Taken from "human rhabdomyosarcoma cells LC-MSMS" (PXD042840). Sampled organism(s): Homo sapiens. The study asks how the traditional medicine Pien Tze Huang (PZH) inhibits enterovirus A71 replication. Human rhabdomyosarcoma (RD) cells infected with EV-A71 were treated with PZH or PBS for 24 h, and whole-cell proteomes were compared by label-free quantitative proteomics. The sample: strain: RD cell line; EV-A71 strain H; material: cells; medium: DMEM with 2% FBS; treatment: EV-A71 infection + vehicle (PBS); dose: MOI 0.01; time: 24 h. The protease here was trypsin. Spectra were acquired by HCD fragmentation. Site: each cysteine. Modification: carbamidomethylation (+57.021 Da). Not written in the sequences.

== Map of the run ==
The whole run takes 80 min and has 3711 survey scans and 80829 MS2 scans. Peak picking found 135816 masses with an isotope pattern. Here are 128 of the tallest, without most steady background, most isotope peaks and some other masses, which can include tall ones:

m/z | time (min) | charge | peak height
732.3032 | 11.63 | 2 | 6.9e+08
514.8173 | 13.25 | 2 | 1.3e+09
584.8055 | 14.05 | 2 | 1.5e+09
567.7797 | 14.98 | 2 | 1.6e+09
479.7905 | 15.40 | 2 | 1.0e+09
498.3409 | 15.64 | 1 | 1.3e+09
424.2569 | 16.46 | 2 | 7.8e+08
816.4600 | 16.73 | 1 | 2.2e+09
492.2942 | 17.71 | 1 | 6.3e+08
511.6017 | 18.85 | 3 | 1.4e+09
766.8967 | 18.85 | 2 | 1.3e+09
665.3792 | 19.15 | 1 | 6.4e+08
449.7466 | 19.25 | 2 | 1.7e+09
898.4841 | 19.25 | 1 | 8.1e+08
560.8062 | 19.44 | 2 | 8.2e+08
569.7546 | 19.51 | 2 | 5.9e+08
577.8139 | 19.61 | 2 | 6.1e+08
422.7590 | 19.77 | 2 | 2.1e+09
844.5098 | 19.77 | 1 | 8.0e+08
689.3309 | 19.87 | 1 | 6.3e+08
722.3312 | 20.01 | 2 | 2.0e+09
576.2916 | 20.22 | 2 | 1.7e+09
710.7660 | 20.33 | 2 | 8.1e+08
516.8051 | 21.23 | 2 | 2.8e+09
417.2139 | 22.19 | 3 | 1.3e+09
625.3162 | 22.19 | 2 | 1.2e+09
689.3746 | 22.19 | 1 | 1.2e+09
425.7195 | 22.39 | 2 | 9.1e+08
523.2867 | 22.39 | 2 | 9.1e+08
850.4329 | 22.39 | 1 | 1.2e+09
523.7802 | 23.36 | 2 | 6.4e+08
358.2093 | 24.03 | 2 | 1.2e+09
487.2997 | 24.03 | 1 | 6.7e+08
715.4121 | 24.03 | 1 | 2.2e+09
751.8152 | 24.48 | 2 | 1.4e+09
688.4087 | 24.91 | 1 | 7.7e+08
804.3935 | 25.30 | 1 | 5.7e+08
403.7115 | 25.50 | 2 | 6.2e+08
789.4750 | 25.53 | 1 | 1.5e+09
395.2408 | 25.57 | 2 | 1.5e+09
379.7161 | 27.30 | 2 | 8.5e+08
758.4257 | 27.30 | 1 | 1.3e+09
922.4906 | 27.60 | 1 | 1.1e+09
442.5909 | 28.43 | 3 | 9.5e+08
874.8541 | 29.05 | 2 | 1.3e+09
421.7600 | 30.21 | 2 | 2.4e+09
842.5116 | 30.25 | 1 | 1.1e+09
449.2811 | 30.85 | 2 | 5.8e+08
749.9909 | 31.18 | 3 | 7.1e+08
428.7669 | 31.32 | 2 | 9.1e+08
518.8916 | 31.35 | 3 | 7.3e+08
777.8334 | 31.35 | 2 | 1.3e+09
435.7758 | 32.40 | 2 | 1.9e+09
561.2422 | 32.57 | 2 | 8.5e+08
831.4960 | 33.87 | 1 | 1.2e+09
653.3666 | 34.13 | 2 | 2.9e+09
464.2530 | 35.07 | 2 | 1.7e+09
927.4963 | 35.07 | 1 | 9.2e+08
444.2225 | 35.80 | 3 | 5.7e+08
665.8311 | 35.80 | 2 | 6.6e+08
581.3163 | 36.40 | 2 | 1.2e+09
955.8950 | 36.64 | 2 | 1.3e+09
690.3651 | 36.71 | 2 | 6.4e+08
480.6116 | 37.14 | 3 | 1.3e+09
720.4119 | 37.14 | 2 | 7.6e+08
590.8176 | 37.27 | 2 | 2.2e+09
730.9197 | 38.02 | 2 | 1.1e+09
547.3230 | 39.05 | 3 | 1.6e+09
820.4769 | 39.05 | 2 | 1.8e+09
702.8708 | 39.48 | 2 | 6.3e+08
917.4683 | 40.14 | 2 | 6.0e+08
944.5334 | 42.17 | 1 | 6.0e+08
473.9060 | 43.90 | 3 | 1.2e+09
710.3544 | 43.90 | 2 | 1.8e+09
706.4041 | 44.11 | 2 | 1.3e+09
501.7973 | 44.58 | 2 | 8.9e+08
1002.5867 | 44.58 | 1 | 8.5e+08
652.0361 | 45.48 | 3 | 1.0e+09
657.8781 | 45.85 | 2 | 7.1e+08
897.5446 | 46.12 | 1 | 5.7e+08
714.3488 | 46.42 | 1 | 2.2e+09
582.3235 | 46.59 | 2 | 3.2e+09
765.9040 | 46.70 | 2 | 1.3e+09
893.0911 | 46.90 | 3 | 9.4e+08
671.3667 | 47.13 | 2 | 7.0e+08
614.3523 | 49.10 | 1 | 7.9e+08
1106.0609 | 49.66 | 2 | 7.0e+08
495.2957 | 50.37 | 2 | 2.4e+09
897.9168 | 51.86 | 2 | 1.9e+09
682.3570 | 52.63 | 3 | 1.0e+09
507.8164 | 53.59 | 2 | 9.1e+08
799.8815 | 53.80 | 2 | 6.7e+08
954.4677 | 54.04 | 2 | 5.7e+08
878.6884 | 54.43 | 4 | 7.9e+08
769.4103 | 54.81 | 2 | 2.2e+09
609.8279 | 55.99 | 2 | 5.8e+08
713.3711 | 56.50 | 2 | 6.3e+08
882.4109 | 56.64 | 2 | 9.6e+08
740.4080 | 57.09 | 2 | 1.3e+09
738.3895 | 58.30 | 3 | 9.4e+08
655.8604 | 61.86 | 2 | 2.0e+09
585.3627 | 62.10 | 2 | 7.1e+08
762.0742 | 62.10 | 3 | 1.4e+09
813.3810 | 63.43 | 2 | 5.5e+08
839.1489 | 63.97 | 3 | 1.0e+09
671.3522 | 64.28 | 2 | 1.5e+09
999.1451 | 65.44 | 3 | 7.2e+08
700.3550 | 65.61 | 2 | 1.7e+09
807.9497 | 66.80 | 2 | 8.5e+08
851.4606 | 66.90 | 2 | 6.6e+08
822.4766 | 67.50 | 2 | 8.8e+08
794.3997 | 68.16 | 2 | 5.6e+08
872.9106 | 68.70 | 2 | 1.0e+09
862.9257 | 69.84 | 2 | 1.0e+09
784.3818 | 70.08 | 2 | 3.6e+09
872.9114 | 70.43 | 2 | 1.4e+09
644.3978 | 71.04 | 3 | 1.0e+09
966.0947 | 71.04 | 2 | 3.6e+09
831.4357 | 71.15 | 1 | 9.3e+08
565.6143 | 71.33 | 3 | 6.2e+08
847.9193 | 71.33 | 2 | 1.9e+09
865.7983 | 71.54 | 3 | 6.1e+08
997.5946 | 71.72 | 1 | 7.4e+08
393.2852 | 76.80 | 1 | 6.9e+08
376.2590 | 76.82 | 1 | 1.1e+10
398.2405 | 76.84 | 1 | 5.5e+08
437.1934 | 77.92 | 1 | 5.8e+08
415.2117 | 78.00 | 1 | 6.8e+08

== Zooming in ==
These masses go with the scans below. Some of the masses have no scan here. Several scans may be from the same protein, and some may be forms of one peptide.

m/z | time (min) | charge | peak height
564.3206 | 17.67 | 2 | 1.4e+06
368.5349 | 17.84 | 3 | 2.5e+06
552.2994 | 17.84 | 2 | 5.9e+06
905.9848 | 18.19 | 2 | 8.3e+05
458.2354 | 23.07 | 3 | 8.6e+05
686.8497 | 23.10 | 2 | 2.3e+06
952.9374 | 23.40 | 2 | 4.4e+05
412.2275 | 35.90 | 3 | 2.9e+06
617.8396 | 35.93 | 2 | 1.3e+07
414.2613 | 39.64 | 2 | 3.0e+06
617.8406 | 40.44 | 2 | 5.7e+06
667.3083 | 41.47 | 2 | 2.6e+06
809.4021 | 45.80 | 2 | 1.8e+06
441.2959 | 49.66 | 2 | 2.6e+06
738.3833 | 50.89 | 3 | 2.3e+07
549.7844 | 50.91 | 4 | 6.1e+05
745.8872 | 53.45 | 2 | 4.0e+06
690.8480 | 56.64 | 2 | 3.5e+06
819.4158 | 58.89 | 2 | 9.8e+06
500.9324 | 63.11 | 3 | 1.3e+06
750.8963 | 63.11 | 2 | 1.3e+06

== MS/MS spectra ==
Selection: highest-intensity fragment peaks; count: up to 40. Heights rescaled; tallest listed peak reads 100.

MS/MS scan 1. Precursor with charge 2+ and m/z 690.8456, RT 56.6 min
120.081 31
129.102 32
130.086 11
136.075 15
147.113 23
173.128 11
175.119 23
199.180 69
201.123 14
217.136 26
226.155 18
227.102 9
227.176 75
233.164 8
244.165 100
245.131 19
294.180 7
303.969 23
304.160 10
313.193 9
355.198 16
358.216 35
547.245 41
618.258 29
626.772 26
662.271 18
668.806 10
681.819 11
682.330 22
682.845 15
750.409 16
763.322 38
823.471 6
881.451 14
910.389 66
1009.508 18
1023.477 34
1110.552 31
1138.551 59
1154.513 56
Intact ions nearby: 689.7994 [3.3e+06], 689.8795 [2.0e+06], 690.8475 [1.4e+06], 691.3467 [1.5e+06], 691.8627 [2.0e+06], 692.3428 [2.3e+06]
Likeliest peptide: IIMLFTDGGEER
Probability correct: 0.99
Also possible: nothing close
Fragment matches:
- b2, 227.176
- a2, 199.180
- y8, 910.389
- y10, 1154.513
- y5, 547.245
- y7, 763.322
- b3, 358.216
- y9, 1023.477
- imm. F, 120.081
- internal-IM-CO, 217.136
- y1, 175.119
- prec-NH3(2+), 682.330
- internal-IM, 245.131
- y6, 662.271
- y2, 304.160

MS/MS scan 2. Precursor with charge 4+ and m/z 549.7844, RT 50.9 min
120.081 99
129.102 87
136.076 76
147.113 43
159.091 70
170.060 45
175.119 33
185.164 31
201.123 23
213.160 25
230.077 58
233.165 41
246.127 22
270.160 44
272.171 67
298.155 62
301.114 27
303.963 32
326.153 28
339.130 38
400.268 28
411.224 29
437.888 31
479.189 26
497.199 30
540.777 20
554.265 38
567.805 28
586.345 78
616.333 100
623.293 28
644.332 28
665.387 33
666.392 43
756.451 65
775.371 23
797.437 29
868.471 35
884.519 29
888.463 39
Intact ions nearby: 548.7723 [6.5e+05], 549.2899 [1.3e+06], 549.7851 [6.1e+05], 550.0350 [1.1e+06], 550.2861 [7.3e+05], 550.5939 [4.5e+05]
Likeliest peptide: WKPPMIDN[Ammonia-loss]PSYQGIWKPR
Probability correct: 0.30
Also possible: nothing close
Fragment matches:
- y10(2+), 616.333
- y4, 586.345
- imm. Y, 136.076
- imm. W, 159.091
- y2, 272.171
- y6, 756.451
- b2-NH3, 298.155
- internal-PPMID, 554.265
- y1, 175.119
- y10(3+), 411.224
- y7, 884.519
- y9(2+), 567.805
- internal-PPM, 326.153
- y3, 400.268
- b5-NH3, 623.293

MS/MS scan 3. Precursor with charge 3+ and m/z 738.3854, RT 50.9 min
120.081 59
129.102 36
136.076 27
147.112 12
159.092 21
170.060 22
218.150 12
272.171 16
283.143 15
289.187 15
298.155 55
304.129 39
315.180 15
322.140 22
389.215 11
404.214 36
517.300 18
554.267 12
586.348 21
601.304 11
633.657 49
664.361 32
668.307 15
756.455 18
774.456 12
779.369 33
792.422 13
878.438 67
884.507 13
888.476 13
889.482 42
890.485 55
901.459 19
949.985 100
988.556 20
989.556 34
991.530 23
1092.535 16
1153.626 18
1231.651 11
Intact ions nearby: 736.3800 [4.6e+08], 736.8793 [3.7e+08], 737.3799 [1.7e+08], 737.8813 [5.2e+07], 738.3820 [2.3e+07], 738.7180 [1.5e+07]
Likeliest peptide: WKPPMIDNPSYQGIWKPR
Probability correct: 0.90
Also possible: nothing close
Fragment matches:
- y16(2+), 949.985
- b2-NH3, 298.155
- y16(3+), 633.657
- y11-H2O(2+), 664.361
- imm. Y, 136.076
- imm. W, 159.092
- y4, 586.348
- y15(2+), 901.459
- y6, 756.455
- y2, 272.171
- internal-PPMIDN, 668.307
- b2, 315.180
- y7, 884.507
- internal-PPMID, 554.267
- y15(3+), 601.304
- y10, 1231.651

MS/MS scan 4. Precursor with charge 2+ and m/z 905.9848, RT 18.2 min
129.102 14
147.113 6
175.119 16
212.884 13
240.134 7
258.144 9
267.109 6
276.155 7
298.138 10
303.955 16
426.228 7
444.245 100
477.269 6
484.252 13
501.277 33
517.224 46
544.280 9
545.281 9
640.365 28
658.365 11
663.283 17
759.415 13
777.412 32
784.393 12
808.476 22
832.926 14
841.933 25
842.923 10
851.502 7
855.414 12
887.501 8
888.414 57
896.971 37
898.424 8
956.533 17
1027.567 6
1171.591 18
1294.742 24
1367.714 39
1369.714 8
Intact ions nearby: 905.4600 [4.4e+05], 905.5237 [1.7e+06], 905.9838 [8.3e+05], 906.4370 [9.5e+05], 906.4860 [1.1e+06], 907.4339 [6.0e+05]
Likeliest peptide: KEGSDGPLATSKPVPAEK
Probability correct: 0.99
Also possible: nothing close
Fragment matches:
- y4, 444.245
- b5, 517.224
- b14, 1367.714
- prec-H2O(2+), 896.971
- y16(2+), 777.412
- y6, 640.365
- y17(2+), 841.933
- y13, 1294.742
- b12, 1171.591
- y9, 956.533
- b17(2+), 832.926
- y1-H2O, 129.102
- b8, 784.393
- b9, 855.414
- b3-NH3, 298.138
- b2, 258.144
- y2, 276.155
- b2-H2O, 240.134
- y4-H2O, 426.228
- y10, 1027.567
- y1, 147.113

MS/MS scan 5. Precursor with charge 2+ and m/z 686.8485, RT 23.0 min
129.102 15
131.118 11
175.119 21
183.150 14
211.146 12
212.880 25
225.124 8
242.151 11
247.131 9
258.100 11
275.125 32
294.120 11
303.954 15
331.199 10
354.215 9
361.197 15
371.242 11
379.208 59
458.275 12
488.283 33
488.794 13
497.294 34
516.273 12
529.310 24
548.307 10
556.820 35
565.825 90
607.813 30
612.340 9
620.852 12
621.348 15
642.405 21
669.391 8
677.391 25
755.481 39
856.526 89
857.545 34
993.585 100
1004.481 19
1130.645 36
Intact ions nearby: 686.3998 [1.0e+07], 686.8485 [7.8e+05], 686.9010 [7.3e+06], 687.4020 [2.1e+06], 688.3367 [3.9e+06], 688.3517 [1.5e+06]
Likeliest peptide: KKNSDDAPWSPK
Probability correct: 0.90
Also possible: nothing close
Fragment matches:
- y1-H2O, 129.102
- b4, 458.275
- b3, 371.242
- y3, 331.199
- b3-NH3, 354.215

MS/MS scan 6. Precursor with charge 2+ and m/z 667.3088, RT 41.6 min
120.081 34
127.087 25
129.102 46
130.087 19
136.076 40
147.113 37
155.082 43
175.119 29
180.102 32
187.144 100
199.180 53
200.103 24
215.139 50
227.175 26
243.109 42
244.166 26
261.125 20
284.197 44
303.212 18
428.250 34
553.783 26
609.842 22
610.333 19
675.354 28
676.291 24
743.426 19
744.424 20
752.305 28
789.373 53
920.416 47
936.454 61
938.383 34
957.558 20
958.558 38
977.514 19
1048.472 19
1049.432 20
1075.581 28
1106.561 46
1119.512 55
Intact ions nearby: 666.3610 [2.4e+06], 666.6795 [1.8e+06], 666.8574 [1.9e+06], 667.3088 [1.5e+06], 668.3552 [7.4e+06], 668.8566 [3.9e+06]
Likeliest peptide: GPIQWMACENK
Probability correct: 0.90
Also possible: nothing close
Fragment matches:
- y1-H2O, 129.102
- b2, 155.082
- y1, 147.113
- y7, 938.383
- y6, 752.305
- a2, 127.087
- y8-NH3, 1049.432
- y1-NH3, 130.087

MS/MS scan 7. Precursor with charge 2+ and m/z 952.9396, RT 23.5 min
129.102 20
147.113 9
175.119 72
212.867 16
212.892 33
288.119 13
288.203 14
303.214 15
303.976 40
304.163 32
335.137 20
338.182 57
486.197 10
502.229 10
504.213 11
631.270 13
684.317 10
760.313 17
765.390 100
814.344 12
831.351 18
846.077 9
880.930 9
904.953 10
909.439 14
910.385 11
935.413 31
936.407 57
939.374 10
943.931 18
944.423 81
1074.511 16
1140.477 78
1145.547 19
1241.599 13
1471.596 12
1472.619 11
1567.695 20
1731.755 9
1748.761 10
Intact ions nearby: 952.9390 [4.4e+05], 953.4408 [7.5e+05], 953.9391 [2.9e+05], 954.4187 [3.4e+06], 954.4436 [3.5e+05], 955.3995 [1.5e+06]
Likeliest peptide: RSEEEEAPPDGAVAEYR
Probability correct: 0.99
Also possible: nothing close
Fragment matches:
- y7, 765.390
- prec-NH3(2+), 944.423
- b10, 1140.477
- y1, 175.119
- y2, 338.182
- b15, 1567.695
- y11, 1145.547
- prec-H2O(2+), 943.931
- b7, 831.351
- b6, 760.313
- y10, 1074.511
- b5, 631.270
- b8-H2O, 910.385
- b13(2+), 684.317
- y16, 1748.761
- b4, 502.229
- y16-NH3, 1731.755

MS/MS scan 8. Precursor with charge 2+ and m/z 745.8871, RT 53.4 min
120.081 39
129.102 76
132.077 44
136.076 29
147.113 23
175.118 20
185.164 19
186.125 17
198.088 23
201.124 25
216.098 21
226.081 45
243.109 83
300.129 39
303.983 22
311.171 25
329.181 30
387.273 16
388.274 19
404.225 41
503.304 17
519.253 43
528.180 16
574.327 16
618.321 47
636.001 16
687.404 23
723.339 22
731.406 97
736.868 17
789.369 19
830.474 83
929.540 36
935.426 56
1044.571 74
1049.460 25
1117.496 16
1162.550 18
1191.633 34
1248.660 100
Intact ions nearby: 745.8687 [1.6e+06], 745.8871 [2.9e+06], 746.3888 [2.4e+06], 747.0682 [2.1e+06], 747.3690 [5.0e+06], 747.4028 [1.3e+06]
Likeliest peptide: NQGFDVVLVDTAGR
Probability correct: 0.99
Also possible: nothing close
Fragment matches:
- y12, 1248.660
- y7, 731.406
- y8, 830.474
- b2, 243.109
- y10, 1044.571
- y6, 618.321
- b2-NH3, 226.081
- y5, 519.253
- y4, 404.225
- imm. F, 120.081
- b3, 300.129
- y9, 929.540
- y11, 1191.633
- y1, 175.118

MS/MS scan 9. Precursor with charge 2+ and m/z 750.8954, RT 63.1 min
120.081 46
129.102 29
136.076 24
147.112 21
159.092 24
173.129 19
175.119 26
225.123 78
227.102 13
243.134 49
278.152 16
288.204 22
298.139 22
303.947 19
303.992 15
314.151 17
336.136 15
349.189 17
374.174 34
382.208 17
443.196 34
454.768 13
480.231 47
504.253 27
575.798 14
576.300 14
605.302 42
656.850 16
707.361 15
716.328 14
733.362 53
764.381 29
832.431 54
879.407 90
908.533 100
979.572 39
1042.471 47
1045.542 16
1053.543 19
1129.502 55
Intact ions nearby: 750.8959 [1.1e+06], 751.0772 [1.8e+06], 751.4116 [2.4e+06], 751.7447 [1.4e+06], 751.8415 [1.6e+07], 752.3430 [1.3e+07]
Likeliest peptide: MGFWAPLVLSHSR
Probability correct: 0.90
Also possible: nothing close
Fragment matches:
- y8, 908.533
- imm. F, 120.081
- y9, 979.572
- y1, 175.119
- imm. W, 159.092
- y11(2+), 656.850
- b3, 336.136
- y8(2+), 454.768

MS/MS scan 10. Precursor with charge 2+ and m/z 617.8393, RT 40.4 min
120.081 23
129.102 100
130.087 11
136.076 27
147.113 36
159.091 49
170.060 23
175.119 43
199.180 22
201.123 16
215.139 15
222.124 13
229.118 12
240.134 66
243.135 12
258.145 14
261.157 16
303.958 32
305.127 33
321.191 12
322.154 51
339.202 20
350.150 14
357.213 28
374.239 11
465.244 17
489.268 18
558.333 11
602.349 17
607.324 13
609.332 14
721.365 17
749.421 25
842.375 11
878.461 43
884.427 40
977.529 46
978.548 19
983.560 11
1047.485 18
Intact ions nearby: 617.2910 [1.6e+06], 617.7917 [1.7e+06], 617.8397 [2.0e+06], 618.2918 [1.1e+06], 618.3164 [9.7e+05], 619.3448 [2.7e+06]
Likeliest peptide: KDIEFLNDIK
Probability correct: 0.95
Also possible: nothing close
Fragment matches:
- y1-H2O, 129.102
- y7, 878.461
- y1, 147.113
- b3, 357.213
- y6, 749.421
- imm. F, 120.081
- b3-H2O, 339.202
- y4, 489.268
- y5, 602.349
- prec-NH3(2+), 609.332
- y1-NH3, 130.087

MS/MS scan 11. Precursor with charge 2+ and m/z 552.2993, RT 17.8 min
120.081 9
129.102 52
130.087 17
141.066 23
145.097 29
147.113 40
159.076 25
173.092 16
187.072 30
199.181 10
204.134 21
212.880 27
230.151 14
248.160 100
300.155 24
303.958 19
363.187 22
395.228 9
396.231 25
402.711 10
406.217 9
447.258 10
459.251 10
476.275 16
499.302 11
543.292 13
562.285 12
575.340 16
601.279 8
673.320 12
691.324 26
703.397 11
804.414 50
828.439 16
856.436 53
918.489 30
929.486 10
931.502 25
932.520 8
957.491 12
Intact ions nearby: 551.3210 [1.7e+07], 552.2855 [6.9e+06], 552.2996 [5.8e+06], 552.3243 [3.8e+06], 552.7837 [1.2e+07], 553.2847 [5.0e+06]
Likeliest peptide: TAGLRPMETK
Probability correct: 0.90
Also possible: nothing close
Fragment matches:
- y2, 248.160
- b8, 856.436
- y1-H2O, 129.102
- y1, 147.113
- a2, 145.097
- y8, 931.502
- y1-NH3, 130.087
- b2, 173.092
- a8, 828.439
- y2-H2O, 230.151
- prec-H2O(2+), 543.292
- b9, 957.491
- b5, 499.302
- a9, 929.486
Looks chimeric with: ADGGTQVIDTK, charge 2, m/z 552.78; its peaks: b2 187.072, y3 363.187, y4 476.275, y5 575.340, y6 703.397, y9 918.489

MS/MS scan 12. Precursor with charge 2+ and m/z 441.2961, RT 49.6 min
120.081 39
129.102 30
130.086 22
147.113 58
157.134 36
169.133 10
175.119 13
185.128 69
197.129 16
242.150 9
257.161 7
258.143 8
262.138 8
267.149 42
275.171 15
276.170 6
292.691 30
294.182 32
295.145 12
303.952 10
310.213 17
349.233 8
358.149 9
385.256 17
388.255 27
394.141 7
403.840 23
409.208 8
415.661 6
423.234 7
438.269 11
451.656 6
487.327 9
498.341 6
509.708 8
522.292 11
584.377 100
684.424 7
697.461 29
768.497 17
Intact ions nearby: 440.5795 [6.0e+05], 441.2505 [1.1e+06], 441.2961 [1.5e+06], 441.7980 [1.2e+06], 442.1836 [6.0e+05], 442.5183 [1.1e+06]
Likeliest peptide: LALPRRR
Probability correct: 0.98
Also possible: nothing close
Fragment matches:
- y4, 584.377
- b2, 185.128
- a2, 157.134
- y4(2+), 292.691
- y5, 697.461
- y6, 768.497
- y1, 175.119
- y3, 487.327
- y5(2+), 349.233

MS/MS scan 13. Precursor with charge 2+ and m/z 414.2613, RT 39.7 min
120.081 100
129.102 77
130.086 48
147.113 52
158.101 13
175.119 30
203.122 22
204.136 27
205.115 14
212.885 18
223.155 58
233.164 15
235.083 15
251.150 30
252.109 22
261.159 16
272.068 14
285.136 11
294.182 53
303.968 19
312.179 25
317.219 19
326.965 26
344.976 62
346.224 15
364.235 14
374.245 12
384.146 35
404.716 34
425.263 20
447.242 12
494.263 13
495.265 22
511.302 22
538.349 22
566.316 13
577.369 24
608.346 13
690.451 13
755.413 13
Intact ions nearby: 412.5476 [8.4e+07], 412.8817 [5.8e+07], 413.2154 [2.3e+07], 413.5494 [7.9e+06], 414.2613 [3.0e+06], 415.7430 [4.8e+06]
Likeliest peptide: HLLAVFK
Probability correct: 0.98
Also possible: nothing close
Fragment matches:
- imm. F, 120.081
- y1-H2O, 129.102
- a2, 223.155
- y2, 294.182
- y1, 147.113
- y1-NH3, 130.086
- b2, 251.150
- y5, 577.369
- b3-H2O, 346.224
- b3, 364.235
- y6, 690.451

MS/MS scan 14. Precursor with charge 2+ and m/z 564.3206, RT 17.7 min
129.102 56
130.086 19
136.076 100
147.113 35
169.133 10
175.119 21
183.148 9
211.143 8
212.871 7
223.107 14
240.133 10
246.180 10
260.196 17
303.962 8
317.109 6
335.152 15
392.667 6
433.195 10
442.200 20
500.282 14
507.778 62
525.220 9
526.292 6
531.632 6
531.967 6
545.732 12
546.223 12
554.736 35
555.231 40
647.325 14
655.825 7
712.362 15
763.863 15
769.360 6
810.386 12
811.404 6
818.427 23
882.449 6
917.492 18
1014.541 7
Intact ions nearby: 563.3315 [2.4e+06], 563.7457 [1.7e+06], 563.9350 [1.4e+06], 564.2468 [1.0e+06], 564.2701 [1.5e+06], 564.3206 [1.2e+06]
Likeliest peptide: LPVGKEEEVK
Probability correct: 0.99
Also possible: nothing close
Fragment matches:
- y9(2+), 507.778
- y1-H2O, 129.102
- y1, 147.113
- y7, 818.427
- y1-NH3, 130.086
- y8, 917.492
- y2, 246.180
- a2, 183.148
- b2, 211.143
- y9, 1014.541
- b8, 882.449

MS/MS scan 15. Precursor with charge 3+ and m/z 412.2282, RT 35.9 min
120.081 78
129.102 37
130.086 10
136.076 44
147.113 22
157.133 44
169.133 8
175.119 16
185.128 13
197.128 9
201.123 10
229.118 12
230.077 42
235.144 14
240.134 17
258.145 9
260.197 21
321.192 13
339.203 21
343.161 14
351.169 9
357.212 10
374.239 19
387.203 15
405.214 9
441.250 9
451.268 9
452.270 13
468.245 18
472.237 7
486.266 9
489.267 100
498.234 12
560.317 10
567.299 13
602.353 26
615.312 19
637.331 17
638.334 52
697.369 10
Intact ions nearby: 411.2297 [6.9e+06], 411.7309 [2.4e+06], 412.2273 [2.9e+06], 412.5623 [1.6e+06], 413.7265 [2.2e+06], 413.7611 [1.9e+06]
The same neutral mass as scan 10, in a different charge state, but 4 min earlier. Shared peaks include that scan's b3, y1, y4 and y5.
Likeliest peptide: KDIEFLNDIK
Probability correct: 0.99
Also possible: nothing close
Fragment matches:
- y4, 489.267
- imm. F, 120.081
- y1-H2O, 129.102
- y5, 602.353
- y1, 147.113
- y2, 260.197
- b3-H2O, 339.203
- b5-H2O, 615.312
- b4-H2O, 468.245
- internal-LND, 343.161
- b3, 357.212
- y1-NH3, 130.086
- y4-NH3, 472.237

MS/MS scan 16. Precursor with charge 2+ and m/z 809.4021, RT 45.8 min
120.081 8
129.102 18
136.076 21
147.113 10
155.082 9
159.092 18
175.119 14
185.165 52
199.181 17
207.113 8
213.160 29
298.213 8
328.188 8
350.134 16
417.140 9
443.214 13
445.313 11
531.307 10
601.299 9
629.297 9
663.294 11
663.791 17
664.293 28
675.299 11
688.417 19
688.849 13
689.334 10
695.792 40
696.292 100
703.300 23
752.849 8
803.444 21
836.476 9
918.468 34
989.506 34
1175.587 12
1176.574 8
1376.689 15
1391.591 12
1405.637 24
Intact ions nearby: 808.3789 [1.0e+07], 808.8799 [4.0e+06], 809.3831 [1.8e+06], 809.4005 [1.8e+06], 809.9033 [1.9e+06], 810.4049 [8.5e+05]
Likeliest peptide: IVDDWAN[Deamidated]DGWGLKK
Probability correct: 0.99
Also possible: nothing close
Fragment matches:
- a2, 185.165
- y9, 989.506
- y8, 918.468
- b2, 213.160
- y12, 1405.637
- y7, 803.444
- y6, 688.417
- y1-H2O, 129.102
- imm. W, 159.092
- b4, 443.214
- y10, 1175.587
- y4, 445.313
- y1, 147.113
- a5, 601.299
- internal-DDW, 417.140
- b5, 629.297
- b3, 328.188

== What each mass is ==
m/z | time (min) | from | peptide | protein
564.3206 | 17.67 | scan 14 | LPVGKEEEVK | CHAC2
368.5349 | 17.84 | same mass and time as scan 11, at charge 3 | TAGLRPMETK | NMT1
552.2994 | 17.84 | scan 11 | TAGLRPMETK | NMT1
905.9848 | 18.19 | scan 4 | KEGSDGPLATSKPVPAEK | SRPRA
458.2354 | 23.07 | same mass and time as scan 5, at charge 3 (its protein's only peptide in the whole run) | KKNSDDAPWSPK | PHF8 (rests on one peptide)
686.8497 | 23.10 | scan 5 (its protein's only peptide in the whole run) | KKNSDDAPWSPK | PHF8 (rests on one peptide)
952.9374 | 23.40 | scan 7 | RSEEEEAPPDGAVAEYR | CWC27
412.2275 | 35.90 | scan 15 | KDIEFLNDIK | PUS10
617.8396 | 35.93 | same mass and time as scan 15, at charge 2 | KDIEFLNDIK | PUS10
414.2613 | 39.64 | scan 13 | HLLAVFK | PUS10
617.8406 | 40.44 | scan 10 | KDIEFLNDIK | PUS10
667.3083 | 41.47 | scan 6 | GPIQWMACENK | CACNA2D1
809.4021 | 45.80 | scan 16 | IVDDWAN[Deamidated]DGWGLKK | CANX
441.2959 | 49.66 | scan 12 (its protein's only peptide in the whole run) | LALPRRR | TNRC18 (rests on one peptide)
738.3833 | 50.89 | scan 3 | WKPPMIDNPSYQGIWKPR | CANX
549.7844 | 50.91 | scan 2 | WKPPMIDN[Ammonia-loss]PSYQGIWKPR (only a guess) | CANX, if the peptide is right
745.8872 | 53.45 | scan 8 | NQGFDVVLVDTAGR | SRPRA
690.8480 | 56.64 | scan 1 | IIMLFTDGGEER | CACNA2D1
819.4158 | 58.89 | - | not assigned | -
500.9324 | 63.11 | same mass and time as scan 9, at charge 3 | MGFWAPLVLSHSR | CHMP7
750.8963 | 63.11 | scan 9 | MGFWAPLVLSHSR | CHMP7

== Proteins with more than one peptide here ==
- Scans 1 and 6: 2 peptides of Voltage-dependent calcium channel subunit alpha-2/delta-1 (CACNA2D1, P54289). These scans cover residues 357-368 and 397-407 of its 1103 residues.
- Scans 3 and 16: 2 peptides of Calnexin (CANX, P27824). These scans cover residues 383-400 and 446-459 of its 592 residues. Scan 2 may belong here too.
- Scans 4 and 8: 2 peptides of Signal recognition particle receptor subunit alpha (SRPRA, P08240). These scans cover residues 174-191 and 511-524 of its 638 residues.
- Scans 10, 13 and 15: 2 peptides of tRNA pseudouridine synthase Pus10 (PUS10, Q3MIT2). These scans cover residues 325-331 and 427-436 of its 529 residues.